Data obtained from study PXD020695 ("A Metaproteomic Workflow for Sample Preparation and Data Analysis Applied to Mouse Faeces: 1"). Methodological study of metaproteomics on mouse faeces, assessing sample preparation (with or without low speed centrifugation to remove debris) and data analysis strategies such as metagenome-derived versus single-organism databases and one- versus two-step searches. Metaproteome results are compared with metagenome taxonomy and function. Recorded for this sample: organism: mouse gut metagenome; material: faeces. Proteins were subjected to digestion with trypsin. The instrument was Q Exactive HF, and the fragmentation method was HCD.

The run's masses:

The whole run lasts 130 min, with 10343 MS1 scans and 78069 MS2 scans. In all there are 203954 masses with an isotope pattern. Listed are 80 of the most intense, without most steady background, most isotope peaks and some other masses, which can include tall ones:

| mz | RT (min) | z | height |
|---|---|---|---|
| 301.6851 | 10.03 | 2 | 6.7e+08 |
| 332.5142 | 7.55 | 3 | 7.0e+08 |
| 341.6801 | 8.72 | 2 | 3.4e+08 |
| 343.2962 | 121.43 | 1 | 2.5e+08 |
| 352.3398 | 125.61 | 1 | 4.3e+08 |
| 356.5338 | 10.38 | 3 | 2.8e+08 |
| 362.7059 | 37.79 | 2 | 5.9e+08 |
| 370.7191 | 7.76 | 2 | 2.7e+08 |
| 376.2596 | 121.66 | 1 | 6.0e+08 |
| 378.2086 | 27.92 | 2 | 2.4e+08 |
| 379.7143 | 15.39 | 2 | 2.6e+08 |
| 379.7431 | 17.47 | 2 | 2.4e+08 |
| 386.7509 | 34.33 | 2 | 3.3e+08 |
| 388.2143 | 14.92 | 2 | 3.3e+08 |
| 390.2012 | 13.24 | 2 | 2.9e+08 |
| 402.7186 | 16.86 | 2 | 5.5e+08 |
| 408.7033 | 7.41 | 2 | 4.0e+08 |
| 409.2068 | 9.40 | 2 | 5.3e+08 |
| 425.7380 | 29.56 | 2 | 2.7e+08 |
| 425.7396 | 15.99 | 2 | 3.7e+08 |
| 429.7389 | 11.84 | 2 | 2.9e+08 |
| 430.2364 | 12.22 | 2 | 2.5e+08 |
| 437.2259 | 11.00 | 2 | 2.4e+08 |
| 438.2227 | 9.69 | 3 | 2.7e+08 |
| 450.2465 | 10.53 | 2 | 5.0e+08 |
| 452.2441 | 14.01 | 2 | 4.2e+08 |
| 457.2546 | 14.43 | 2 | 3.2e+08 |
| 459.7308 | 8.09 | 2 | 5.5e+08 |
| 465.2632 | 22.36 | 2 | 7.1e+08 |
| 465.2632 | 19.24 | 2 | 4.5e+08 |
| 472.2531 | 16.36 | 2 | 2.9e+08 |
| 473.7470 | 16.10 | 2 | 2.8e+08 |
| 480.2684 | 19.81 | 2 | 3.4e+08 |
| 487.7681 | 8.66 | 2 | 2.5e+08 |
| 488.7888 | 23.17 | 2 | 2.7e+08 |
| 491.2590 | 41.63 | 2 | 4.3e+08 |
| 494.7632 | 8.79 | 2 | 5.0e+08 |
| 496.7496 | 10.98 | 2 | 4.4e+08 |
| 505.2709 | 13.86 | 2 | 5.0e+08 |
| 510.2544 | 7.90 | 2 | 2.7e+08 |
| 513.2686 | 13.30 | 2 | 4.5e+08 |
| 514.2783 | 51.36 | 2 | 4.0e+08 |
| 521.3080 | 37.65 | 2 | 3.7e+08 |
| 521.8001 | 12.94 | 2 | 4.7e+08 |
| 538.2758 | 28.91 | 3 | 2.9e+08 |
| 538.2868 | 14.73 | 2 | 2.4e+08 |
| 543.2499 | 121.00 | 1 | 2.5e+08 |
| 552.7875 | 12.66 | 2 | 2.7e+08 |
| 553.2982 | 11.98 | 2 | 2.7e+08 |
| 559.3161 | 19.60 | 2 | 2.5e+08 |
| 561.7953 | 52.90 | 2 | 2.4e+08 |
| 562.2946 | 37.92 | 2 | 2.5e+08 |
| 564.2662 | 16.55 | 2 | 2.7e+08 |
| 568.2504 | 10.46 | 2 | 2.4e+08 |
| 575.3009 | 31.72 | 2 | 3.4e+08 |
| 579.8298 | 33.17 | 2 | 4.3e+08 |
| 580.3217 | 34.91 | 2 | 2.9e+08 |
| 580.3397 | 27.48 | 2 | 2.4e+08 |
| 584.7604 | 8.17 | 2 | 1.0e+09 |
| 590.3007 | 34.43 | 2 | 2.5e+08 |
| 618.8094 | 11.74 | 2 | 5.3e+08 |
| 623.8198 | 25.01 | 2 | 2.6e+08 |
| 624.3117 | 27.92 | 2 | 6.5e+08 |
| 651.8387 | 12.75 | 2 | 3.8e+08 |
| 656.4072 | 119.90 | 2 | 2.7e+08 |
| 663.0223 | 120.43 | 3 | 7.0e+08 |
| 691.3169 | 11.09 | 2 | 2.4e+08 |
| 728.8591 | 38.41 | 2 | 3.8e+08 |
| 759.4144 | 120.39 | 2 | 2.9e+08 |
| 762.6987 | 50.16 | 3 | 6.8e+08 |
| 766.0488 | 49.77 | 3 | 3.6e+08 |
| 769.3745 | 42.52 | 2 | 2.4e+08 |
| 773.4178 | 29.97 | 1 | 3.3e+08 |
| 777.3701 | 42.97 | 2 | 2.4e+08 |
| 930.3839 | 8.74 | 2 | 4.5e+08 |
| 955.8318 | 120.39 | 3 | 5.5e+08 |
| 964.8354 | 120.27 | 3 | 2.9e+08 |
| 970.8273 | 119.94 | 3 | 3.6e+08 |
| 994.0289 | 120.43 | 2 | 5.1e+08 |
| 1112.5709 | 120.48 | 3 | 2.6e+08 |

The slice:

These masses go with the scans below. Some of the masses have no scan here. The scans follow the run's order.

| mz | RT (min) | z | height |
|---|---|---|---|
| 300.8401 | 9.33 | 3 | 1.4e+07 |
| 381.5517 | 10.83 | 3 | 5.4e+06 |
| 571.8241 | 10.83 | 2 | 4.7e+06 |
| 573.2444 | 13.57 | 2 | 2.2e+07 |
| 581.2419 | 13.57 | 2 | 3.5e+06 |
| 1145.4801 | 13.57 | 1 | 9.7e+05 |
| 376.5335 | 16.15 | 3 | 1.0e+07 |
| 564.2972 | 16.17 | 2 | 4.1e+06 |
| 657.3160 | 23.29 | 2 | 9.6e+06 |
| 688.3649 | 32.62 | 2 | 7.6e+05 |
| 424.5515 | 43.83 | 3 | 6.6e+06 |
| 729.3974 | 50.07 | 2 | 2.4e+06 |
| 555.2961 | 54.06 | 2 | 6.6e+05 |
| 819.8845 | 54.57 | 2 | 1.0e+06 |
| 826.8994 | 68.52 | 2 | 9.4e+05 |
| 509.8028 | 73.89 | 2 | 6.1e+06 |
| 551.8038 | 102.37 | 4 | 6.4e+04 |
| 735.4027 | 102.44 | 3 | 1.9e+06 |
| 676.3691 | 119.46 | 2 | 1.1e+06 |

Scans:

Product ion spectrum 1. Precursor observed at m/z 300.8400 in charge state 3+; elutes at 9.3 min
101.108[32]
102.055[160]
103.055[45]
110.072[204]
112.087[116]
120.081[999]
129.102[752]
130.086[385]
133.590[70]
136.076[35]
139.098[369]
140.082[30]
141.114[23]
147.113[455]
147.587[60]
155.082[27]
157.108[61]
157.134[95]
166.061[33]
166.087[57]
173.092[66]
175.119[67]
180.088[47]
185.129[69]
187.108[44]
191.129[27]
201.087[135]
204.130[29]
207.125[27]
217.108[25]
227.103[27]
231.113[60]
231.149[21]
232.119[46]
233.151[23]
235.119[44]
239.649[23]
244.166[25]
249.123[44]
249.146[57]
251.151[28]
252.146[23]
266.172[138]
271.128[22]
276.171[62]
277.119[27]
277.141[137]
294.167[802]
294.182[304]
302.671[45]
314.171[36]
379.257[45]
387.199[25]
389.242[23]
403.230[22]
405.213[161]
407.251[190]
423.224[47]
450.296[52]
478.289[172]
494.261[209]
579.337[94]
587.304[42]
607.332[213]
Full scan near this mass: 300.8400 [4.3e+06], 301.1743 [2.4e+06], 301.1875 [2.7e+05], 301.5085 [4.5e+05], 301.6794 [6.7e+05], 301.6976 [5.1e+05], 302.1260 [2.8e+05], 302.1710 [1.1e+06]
Best hit: RHLAEFK (firm, 99%)
Identified fragments: K immonium = 101.108 | E immonium = 102.055 | H immonium = 110.072 | R-NH3 immonium = 112.087 | F immonium = 120.081 | y1-H2O = 129.102 | y1-NH3 = 130.086 | y1 = 147.113 | b2²⁺ = 147.587 | int(LA-CO) = 157.134 | int(AE-CO) = 173.092 | int(LA) = 185.129 | int(AE) = 201.087 | b3²⁺ = 204.130 | b4²⁺ = 239.649 | int(EF-CO) = 249.123 | int(HL) = 251.151 | a2 = 266.172 | y2-H2O = 276.171 | int(EF) = 277.119 | b2-NH3 = 277.141 | b2 = 294.167 | y2 = 294.182 | int(LAE) = 314.171 | a3 = 379.257 | b3-H2O = 389.242 | y3-H2O = 405.213 | b3 = 407.251 | y3 = 423.224 | a4 = 450.296 | b4 = 478.289 | y4 = 494.261 | a5 = 579.337 | b5 = 607.332

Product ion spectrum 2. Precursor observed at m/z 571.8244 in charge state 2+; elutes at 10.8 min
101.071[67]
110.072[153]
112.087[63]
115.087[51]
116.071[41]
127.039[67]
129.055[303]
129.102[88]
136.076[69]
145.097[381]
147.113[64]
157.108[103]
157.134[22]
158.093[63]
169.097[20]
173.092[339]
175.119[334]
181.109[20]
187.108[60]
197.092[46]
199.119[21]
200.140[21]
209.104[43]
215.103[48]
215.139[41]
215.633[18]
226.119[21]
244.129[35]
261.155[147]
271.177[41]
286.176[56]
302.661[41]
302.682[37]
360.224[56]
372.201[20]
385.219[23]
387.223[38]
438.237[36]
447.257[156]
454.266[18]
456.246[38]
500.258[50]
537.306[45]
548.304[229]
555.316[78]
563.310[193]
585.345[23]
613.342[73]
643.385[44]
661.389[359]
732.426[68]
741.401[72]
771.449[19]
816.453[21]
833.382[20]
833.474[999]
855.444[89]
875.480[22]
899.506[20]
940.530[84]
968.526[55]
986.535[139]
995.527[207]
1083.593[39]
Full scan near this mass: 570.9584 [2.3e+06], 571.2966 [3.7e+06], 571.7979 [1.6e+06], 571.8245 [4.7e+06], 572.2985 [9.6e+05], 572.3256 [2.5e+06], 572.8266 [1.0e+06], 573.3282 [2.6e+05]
Best hit: RSQQLQNLR (firm, 99%)
Identified fragments: Q immonium = 101.071 | R-NH3 immonium = 112.087 | y1-H2O = 157.108 | y1-NH3 = 158.093 | y1 = 175.119 | y2-NH3 = 271.177 | b3 = 372.201 | y3-NH3 = 385.219 | b4 = 500.258 | precursor-NH3²⁺ = 563.310 | a5 = 585.345 | b5 = 613.342 | y5 = 643.385 | b6 = 741.401 | y6 = 771.449 | b7 = 855.444 | y7 = 899.506 | a8 = 940.530 | b8 = 968.526 | y8 = 986.535

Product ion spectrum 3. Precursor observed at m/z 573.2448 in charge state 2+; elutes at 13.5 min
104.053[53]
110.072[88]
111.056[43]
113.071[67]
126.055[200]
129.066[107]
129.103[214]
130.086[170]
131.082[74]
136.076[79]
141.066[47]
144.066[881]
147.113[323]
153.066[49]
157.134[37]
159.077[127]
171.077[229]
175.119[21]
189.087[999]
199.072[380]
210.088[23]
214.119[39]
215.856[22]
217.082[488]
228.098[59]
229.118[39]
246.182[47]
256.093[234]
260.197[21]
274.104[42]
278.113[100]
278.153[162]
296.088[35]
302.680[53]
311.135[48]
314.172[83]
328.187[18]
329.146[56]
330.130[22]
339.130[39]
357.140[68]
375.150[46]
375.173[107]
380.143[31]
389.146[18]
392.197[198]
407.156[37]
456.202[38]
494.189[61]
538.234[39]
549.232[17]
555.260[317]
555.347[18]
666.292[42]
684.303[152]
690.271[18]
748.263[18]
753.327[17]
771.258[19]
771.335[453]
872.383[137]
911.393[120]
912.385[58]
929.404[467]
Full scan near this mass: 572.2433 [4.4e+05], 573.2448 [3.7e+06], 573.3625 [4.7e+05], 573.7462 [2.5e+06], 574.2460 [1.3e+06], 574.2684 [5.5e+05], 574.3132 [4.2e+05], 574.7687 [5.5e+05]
Best hit: DTGTSEYNMK (firm, 99%)
Identified fragments: M immonium = 104.053 | y1-H2O = 129.103 | y1-NH3 = 130.086 | int(TG-CO) = 131.082 | Y immonium = 136.076 | int(TG-H2O) = 141.066 | y1 = 147.113 | int(TG) = 159.077 | a2 = 189.087 | b2-H2O = 199.072 | b2 = 217.082 | b3-H2O = 256.093 | b3 = 274.104 | int(YN) = 278.113 | y2 = 278.153 | b4-H2O = 357.140 | b4 = 375.150 | y3-NH3 = 375.173 | int(SEY) = 380.143 | int(EYN-H2O) = 389.146 | y3 = 392.197 | int(EYN) = 407.156 | y8-H2O²⁺ = 456.202 | int(SEYN) = 494.189 | y4-NH3 = 538.234 | y4 = 555.260 | y5-H2O = 666.292 | y5 = 684.303 | y6-H2O = 753.327 | y6 = 771.335 | y7 = 872.383 | y8-H2O = 911.393 | y8-NH3 = 912.385 | y8 = 929.404

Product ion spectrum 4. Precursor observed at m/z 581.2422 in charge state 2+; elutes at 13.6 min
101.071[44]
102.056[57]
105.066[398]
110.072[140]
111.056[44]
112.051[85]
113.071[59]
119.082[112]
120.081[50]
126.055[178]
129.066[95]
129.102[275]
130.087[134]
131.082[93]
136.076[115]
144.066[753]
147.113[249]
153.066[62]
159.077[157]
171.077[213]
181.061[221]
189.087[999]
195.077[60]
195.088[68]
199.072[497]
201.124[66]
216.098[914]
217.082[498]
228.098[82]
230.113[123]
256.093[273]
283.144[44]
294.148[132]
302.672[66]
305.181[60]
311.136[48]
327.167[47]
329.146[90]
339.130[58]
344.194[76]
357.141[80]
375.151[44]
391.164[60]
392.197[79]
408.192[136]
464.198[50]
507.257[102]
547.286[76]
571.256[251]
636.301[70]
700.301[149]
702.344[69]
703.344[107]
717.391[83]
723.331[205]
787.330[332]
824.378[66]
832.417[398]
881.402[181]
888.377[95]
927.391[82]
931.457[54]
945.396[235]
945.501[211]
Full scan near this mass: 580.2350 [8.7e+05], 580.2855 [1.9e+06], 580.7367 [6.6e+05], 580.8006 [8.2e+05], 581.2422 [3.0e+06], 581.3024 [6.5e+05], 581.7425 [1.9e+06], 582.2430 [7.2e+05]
Compared with scan 3, this peptide measures about 15.99 Da heavier. Recurring here: that scan's b2, b4 and y1. Moved by the same mass: scan 3's y2 to 294.148, y3 to 408.192, y4 to 571.256, y5 to 700.301, y6 to 787.330.
Best hit: DTGTSEYNM(ox)K (firm, 99%)
Identified fragments: E immonium = 102.056 | y1-H2O = 129.102 | y1-NH3 = 130.087 | int(TG-CO) = 131.082 | Y immonium = 136.076 | y1 = 147.113 | int(TG) = 159.077 | a2 = 189.087 | b2-H2O = 199.072 | b2 = 217.082 | b3-H2O = 256.093 | y2 = 294.148 | y3-CH4SO = 344.194 | b4-H2O = 357.141 | b4 = 375.151 | y3-NH3 = 391.164 | y3 = 408.192 | y8-H2O²⁺ = 464.198 | y4-CH4SO = 507.257 | y4 = 571.256 | y5-CH4SO = 636.301 | y5 = 700.301 | y6-CH4SO = 723.331 | y6 = 787.330 | y7-CH4SO = 824.378 | y8-CH4SO = 881.402 | y7 = 888.377 | y8-H2O = 927.391 | y8 = 945.396

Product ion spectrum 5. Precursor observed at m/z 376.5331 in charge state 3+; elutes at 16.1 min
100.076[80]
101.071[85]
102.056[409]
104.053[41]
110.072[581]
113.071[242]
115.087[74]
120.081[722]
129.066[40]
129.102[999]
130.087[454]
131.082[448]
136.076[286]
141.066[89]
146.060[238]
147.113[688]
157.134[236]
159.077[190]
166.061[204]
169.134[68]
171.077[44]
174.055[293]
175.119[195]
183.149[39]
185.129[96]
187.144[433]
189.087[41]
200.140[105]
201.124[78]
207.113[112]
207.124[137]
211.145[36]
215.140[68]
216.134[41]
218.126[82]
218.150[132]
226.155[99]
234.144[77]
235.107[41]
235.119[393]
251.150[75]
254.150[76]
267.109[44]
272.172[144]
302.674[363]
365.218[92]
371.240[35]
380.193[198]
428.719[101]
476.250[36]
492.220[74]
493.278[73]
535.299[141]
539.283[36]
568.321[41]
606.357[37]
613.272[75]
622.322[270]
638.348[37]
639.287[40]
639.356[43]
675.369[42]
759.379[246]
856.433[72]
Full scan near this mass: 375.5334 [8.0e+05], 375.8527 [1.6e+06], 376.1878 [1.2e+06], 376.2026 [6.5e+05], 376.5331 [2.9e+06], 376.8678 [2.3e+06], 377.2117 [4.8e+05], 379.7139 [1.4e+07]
Best hit: GTIPHEQFAK (firm, 99%)
Identified fragments: Q immonium = 101.071 | E immonium = 102.056 | H immonium = 110.072 | F immonium = 120.081 | y1-H2O = 129.102 | y1-NH3 = 130.087 | a2 = 131.082 | b2-H2O = 141.066 | y1 = 147.113 | b2 = 159.077 | int(IP-CO) = 183.149 | int(TI-CO) = 187.144 | y2-H2O = 200.140 | y2-NH3 = 201.124 | int(PH-CO) = 207.124 | int(IP) = 211.145 | int(TI) = 215.140 | y2 = 218.150 | int(PH) = 235.119 | b3-H2O = 254.150 | int(HE) = 267.109 | y3 = 365.218 | y6²⁺ = 380.193 | y7²⁺ = 428.719 | y4-NH3 = 476.250 | int(PHEQ) = 492.220 | y4 = 493.278 | y5 = 622.322 | int(PHEQF) = 639.287 | y6 = 759.379 | y7 = 856.433

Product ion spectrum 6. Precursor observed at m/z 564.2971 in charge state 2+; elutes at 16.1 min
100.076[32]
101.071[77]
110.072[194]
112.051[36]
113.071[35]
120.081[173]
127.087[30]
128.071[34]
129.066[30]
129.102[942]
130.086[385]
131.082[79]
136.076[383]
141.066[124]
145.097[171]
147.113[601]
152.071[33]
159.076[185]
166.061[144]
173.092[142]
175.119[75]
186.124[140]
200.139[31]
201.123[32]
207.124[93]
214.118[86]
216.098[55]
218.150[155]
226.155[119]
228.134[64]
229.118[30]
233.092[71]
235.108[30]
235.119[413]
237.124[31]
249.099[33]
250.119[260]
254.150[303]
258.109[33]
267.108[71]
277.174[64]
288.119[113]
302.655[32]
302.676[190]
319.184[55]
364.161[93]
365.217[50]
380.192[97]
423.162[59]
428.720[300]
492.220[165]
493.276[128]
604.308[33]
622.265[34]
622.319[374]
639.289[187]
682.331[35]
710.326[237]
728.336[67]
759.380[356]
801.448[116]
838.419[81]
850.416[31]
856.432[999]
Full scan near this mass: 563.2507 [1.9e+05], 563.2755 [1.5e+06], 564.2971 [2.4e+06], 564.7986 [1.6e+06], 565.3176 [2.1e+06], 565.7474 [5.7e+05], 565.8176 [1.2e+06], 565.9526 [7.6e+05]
The same neutral mass as scan 5, in a different charge state and at about the same time. Recurring here: that scan's y2, y3, y4, y5, y6, y6²⁺, y7 and y7²⁺.
Best hit: GTIPHEQFAK (firm, 99%)
Identified fragments: Q immonium = 101.071 | H immonium = 110.072 | F immonium = 120.081 | y1-H2O = 129.102 | y1-NH3 = 130.086 | a2 = 131.082 | b2-H2O = 141.066 | y1 = 147.113 | b2 = 159.076 | y2-H2O = 200.139 | y2-NH3 = 201.123 | int(PH-CO) = 207.124 | y2 = 218.150 | int(PH) = 235.119 | int(HE-H2O) = 249.099 | b3-H2O = 254.150 | int(EQ) = 258.109 | int(HE) = 267.108 | y5-H2O²⁺ = 302.655 | int(PHE) = 364.161 | y3 = 365.217 | y6²⁺ = 380.192 | y7²⁺ = 428.720 | int(PHEQ) = 492.220 | y4 = 493.276 | y5-H2O = 604.308 | y5 = 622.319 | int(PHEQF) = 639.289 | int(PHEQFA) = 710.326 | y6 = 759.380 | y7-H2O = 838.419 | y7 = 856.432

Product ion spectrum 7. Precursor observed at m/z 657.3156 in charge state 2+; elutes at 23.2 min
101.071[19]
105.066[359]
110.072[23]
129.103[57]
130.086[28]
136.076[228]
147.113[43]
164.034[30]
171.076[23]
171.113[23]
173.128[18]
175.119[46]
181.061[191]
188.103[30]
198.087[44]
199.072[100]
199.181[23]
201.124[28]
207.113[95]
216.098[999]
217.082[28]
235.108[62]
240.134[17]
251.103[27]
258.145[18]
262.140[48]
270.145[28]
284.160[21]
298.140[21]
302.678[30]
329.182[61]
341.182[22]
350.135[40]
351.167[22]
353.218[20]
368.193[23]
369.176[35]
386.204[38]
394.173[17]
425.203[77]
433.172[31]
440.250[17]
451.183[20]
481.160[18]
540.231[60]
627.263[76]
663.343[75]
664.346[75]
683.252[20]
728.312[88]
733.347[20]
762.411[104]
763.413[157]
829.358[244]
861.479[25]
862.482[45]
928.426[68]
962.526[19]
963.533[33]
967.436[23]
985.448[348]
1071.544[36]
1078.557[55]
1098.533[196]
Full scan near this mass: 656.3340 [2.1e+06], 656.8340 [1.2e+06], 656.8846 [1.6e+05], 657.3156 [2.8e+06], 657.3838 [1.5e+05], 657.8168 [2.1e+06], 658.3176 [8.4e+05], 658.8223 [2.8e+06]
Best hit: SQIGVTTSDYDK (fair, 75%); else anything else (speculative, 25%)
Identified fragments: Q immonium = 101.071 | y1-H2O = 129.103 | y1-NH3 = 130.086 | Y immonium = 136.076 | y1 = 147.113 | int(IG) = 171.113 | int(VT-CO) = 173.128 | a2 = 188.103 | b2-H2O = 198.087 | b2-NH3 = 199.072 | int(VT) = 201.124 | b2 = 216.098 | int(GVT-H2O) = 240.134 | int(GVT) = 258.145 | y2 = 262.140 | b3 = 329.182 | b4-H2O = 368.193 | b4-NH3 = 369.176 | b4 = 386.204 | y3 = 425.203 | int(SDYD) = 481.160 | y4 = 540.231 | y5 = 627.263 | y6 = 728.312 | y7 = 829.358 | y8 = 928.426 | y9-H2O = 967.436 | y9 = 985.448 | y10 = 1098.533

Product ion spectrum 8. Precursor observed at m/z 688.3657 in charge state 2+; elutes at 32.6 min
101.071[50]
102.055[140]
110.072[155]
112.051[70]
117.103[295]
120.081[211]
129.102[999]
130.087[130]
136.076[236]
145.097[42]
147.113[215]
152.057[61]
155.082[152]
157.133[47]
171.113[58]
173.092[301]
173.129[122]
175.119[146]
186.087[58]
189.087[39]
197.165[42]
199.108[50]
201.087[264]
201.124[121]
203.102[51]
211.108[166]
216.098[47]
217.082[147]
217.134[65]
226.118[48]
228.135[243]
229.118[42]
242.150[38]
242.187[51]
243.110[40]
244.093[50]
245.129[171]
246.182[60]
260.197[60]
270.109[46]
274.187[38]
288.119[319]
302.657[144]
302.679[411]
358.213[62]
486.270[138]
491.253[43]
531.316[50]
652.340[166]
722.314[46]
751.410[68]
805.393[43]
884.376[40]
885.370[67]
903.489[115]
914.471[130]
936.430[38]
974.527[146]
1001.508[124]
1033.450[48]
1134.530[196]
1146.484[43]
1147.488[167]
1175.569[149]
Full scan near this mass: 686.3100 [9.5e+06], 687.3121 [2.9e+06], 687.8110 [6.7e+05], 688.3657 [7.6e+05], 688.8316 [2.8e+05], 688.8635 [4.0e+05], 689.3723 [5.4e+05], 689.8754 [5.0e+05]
Best hit: none found

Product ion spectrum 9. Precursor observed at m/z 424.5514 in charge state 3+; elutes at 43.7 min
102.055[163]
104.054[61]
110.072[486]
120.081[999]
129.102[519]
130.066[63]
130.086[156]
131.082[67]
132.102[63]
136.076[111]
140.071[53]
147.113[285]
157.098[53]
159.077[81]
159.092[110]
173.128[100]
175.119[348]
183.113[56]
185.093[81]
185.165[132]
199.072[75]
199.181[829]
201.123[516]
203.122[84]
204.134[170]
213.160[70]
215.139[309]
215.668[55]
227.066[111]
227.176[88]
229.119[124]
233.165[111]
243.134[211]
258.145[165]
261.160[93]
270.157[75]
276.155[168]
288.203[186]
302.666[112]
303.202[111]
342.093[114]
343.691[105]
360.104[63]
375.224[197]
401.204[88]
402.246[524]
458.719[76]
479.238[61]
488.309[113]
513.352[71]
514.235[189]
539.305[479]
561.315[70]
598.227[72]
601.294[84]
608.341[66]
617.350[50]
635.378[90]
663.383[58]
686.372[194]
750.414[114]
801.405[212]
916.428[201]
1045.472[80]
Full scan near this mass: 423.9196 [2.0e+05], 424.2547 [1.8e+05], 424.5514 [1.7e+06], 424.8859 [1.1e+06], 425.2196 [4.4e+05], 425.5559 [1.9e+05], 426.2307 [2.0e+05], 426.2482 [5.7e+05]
Best hit: LIEDDFHNLR (firm, 99%)
Identified fragments: E immonium = 102.055 | H immonium = 110.072 | F immonium = 120.081 | y1 = 175.119 | a2 = 199.181 | int(IE-CO) = 215.139 | b2 = 227.176 | int(IE) = 243.134 | y4²⁺ = 270.157 | y2 = 288.203 | int(EDD-H2O) = 342.093 | y5²⁺ = 343.691 | int(EDD) = 360.104 | y6²⁺ = 401.204 | y3 = 402.246 | y7²⁺ = 458.719 | y8-H2O²⁺ = 514.235 | y4 = 539.305 | y5 = 686.372 | y6 = 801.405 | y7 = 916.428 | y8 = 1045.472

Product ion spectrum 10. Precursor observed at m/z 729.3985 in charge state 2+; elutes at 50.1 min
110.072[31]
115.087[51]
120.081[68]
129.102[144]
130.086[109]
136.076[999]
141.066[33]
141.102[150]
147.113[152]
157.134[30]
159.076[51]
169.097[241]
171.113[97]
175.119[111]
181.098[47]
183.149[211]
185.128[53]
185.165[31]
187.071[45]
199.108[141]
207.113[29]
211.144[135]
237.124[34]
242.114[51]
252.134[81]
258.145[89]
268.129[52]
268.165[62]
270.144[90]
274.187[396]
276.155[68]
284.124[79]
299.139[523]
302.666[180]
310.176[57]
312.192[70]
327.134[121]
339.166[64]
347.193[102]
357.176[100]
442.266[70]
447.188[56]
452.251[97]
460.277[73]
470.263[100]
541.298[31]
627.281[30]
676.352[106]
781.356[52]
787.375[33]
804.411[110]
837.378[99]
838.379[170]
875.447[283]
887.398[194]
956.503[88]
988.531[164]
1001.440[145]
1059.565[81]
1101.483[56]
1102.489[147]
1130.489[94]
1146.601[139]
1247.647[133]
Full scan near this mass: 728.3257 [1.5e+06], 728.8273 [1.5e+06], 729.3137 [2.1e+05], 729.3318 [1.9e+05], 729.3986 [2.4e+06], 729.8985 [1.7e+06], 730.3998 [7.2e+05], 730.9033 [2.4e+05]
Best hit: LPTSALAQSELAEK (firm, 99%)
Identified fragments: y1-H2O = 129.102 | y1-NH3 = 130.086 | y1 = 147.113 | a2 = 183.149 | b2 = 211.144 | y2-H2O = 258.145 | y2 = 276.155 | b3 = 312.192 | y3 = 347.193 | int(PTSA) = 357.176 | y4-H2O = 442.266 | b5-H2O = 452.251 | y4 = 460.277 | b5 = 470.263 | int(PTSALA) = 541.298 | y6 = 676.352 | y7 = 804.411 | y8 = 875.447 | y9 = 988.531 | y10 = 1059.565 | y11 = 1146.601 | y12 = 1247.647

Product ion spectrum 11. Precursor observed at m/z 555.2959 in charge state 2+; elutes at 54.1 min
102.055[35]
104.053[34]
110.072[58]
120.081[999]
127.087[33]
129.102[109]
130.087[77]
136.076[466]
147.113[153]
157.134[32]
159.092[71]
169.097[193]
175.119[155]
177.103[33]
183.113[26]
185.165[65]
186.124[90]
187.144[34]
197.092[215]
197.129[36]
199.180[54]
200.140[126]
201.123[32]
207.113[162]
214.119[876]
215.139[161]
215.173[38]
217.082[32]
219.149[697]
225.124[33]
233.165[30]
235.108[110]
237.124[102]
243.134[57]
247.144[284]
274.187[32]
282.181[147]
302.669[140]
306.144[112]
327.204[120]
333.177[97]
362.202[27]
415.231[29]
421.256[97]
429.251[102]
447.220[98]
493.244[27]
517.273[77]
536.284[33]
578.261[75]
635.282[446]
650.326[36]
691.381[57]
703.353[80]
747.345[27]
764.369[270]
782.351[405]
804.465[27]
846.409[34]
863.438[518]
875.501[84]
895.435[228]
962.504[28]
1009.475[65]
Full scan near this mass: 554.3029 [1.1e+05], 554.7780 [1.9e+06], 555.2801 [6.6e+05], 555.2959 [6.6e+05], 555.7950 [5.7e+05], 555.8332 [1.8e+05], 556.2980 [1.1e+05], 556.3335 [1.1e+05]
Best hit: FVVNNDFVR (good, 90%)
Identified fragments: F immonium = 120.081 | y1 = 175.119 | a2 = 219.149 | b2 = 247.144 | y2 = 274.187 | y3 = 421.256 | y4 = 536.284 | y5 = 650.326 | y6-NH3 = 747.345 | y6 = 764.369 | y7-NH3 = 846.409 | y7 = 863.438 | y8 = 962.504
Looks chimeric with: VNLFGMNGEK, charge 2, m/z 554.78; its peaks: y1 = 147.113 | b2 = 214.119 | b3 = 327.204 | y3 = 333.177 | y4 = 447.220 | y5 = 578.261 | y6 = 635.282 | y7 = 782.351 | y8 = 895.435 | y9 = 1009.475

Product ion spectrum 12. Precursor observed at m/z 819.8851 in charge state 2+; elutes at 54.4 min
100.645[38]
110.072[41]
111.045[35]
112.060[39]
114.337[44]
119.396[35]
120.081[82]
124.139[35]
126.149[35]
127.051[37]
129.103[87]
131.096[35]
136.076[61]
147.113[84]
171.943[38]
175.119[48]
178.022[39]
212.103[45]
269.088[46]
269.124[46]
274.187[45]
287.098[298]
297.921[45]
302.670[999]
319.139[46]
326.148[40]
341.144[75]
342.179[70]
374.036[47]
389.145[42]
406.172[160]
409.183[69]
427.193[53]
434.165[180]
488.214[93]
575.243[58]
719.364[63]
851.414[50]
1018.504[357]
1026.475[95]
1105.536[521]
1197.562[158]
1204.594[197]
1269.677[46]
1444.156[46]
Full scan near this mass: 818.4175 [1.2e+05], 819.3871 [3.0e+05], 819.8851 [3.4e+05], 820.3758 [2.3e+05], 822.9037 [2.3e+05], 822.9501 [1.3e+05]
Best hit: DGNFVSPAMTASGEVR as its M+1 isotope (good, 90%)
Identified fragments: F immonium = 120.081 | y1 = 175.119 | b3-H2O = 269.088 | y2 = 274.187 | b3 = 287.098 | int(GNF) = 319.139 | a4 = 406.172 | b4 = 434.165 | y7 = 719.364 | y10 = 1018.504 | y11 = 1105.536 | y12 = 1204.594

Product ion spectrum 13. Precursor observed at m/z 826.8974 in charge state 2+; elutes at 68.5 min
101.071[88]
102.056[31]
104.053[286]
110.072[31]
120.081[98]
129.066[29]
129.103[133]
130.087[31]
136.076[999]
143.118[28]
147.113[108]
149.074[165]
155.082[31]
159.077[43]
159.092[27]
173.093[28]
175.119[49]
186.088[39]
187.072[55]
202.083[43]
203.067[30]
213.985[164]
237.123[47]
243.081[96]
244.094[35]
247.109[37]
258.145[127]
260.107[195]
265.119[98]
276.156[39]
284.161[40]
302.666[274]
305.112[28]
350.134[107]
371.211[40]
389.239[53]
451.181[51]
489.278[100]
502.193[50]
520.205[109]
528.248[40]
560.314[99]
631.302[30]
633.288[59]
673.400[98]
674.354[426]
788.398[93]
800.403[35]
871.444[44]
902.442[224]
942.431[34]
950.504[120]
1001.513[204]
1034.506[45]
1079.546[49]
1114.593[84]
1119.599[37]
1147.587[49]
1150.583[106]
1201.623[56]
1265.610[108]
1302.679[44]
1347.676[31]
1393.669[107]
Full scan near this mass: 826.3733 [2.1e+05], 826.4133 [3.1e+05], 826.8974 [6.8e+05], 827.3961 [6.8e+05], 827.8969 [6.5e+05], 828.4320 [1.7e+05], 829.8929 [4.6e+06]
Best hit: MQQDAENYLANLSR (good, 90%)
Identified fragments: Q immonium = 101.071 | E immonium = 102.056 | M immonium = 104.053 | Y immonium = 136.076 | y1 = 175.119 | b2-NH3 = 243.081 | b2 = 260.107 | y4 = 489.278 | y5 = 560.314 | y6 = 673.400 | y8 = 950.504 | y9 = 1079.546 | y10 = 1150.583 | y11 = 1265.610 | y12 = 1393.669

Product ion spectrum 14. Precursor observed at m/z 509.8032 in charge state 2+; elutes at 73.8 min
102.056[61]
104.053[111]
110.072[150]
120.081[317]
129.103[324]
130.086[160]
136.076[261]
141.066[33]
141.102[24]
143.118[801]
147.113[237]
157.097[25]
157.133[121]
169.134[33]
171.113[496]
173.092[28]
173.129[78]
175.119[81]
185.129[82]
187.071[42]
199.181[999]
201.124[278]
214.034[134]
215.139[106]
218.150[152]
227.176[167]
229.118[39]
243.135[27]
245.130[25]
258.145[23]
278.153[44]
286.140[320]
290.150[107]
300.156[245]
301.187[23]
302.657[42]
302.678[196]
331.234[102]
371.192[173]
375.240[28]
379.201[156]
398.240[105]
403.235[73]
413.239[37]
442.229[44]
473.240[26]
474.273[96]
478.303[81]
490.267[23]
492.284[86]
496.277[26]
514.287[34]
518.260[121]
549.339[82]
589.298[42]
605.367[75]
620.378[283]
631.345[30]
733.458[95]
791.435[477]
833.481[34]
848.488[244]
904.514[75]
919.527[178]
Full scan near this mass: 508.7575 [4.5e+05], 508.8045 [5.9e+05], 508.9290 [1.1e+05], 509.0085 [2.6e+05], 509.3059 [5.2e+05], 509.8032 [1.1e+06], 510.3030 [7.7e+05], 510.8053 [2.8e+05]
Best hit: VADIAAFIAK (firm, 99%)
Identified fragments: F immonium = 120.081 | y1-H2O = 129.103 | y1-NH3 = 130.086 | a2 = 143.118 | y1 = 147.113 | int(IA-CO) = 157.133 | b2 = 171.113 | int(IA) = 185.129 | int(AD) = 187.071 | y2-NH3 = 201.124 | y2 = 218.150 | int(DI) = 229.118 | a3 = 258.145 | b3 = 286.140 | int(AAF) = 290.150 | int(ADI) = 300.156 | y3 = 331.234 | int(ADIA) = 371.192 | int(IAAF) = 403.235 | y4 = 478.303 | y5 = 549.339 | y6 = 620.378 | y7 = 733.458 | y8 = 848.488 | y9 = 919.527

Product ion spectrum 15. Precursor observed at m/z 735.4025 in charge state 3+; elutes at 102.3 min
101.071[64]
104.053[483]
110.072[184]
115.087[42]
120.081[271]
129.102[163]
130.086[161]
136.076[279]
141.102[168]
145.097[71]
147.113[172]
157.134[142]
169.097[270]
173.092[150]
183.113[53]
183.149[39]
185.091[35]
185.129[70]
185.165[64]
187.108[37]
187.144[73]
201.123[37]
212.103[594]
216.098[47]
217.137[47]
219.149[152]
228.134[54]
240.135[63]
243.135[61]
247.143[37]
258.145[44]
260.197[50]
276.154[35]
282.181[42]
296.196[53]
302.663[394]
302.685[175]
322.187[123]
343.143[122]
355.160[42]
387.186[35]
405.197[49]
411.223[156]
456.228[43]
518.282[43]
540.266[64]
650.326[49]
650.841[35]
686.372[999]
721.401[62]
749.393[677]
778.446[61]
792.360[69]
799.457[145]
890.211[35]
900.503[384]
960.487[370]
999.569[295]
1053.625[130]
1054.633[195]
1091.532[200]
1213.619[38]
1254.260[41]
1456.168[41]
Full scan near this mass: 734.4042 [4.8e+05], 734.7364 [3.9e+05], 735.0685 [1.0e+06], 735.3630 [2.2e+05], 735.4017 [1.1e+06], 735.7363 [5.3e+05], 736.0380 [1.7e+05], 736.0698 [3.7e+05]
Best hit: IAHVDGGVPNMLVTIPALEEK as its M+1 isotope (firm, 99%)
Identified fragments: M immonium = 104.053 | H immonium = 110.072 | y1-H2O = 129.102 | y1-NH3 = 130.086 | int(PA-CO) = 141.102 | y1 = 147.113 | a2 = 157.134 | int(PA) = 169.097 | int(VT-H2O) = 183.113 | b2 = 185.129 | int(VT) = 201.123 | int(PN) = 212.103 | int(LE) = 243.135 | y2-H2O = 258.145 | y2 = 276.154 | int(IPA) = 282.181 | b3 = 322.187 | int(PNM) = 343.143 | y3-H2O = 387.186 | y3 = 405.197 | int(PALE) = 411.223 | int(PNML) = 456.228 | y4 = 518.282 | int(PALEE) = 540.266 | b7 = 650.326 | y6 = 686.372 | a8 = 721.401 | b8 = 749.393 | y7 = 799.457 | y8 = 900.503 | b10 = 960.487 | y9 = 999.569 | b11 = 1091.532

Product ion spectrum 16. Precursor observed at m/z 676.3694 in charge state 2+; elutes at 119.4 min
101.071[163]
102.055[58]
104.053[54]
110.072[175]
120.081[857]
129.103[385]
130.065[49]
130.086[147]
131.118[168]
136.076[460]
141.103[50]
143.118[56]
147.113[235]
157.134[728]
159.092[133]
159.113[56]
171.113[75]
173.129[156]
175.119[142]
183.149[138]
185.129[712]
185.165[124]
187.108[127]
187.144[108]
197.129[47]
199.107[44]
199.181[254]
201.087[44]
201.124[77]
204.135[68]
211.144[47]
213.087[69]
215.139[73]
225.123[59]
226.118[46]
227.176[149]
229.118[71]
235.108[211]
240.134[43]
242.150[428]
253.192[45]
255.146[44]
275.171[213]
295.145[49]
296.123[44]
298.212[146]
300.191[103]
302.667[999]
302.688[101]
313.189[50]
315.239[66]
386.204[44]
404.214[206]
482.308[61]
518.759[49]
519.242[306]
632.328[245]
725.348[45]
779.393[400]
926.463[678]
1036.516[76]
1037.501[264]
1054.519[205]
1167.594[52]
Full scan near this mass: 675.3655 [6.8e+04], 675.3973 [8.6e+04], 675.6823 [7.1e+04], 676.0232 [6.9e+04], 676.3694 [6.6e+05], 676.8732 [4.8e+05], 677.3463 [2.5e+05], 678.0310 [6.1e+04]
Best hit: ALIQFFLDEAGK (firm, 99%)
Identified fragments: Q immonium = 101.071 | E immonium = 102.055 | F immonium = 120.081 | y1-H2O = 129.103 | y1-NH3 = 130.086 | y1 = 147.113 | a2 = 157.134 | b2 = 185.129 | y2-NH3 = 187.108 | int(LI-CO) = 199.181 | int(EA) = 201.087 | int(LD-CO) = 201.124 | y2 = 204.135 | int(LI) = 227.176 | int(LD) = 229.118 | int(IQ) = 242.150 | y3 = 275.171 | int(FF) = 295.145 | b3 = 298.212 | y4-H2O = 386.204 | y4 = 404.214 | y9-H2O²⁺ = 518.759 | y5 = 519.242 | y6 = 632.328 | y7 = 779.393 | y8 = 926.463 | y9-H2O = 1036.516 | y9-NH3 = 1037.501 | y9 = 1054.519 | y10 = 1167.594

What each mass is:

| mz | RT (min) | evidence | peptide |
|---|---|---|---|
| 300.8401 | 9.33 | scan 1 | RHLAEFK |
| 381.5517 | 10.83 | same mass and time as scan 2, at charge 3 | RSQQLQNLR |
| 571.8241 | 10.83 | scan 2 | RSQQLQNLR |
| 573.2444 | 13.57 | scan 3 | DTGTSEYNMK |
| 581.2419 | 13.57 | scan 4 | DTGTSEYNM(ox)K |
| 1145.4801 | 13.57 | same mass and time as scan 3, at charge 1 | DTGTSEYNMK |
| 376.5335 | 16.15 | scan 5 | GTIPHEQFAK |
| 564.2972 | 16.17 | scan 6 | GTIPHEQFAK |
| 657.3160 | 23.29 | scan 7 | SQIGVTTSDYDK (uncertain) |
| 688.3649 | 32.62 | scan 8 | unknown |
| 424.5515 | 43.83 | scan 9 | LIEDDFHNLR |
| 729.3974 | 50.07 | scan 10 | LPTSALAQSELAEK |
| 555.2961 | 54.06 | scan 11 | FVVNNDFVR |
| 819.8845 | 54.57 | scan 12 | DGNFVSPAMTASGEVR as its M+1 isotope |
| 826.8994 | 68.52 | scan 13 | MQQDAENYLANLSR |
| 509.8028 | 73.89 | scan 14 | VADIAAFIAK |
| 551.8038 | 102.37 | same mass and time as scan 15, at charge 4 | IAHVDGGVPNMLVTIPALEEK as its M+1 isotope |
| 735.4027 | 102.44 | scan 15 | IAHVDGGVPNMLVTIPALEEK as its M+1 isotope |
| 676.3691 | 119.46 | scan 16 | ALIQFFLDEAGK |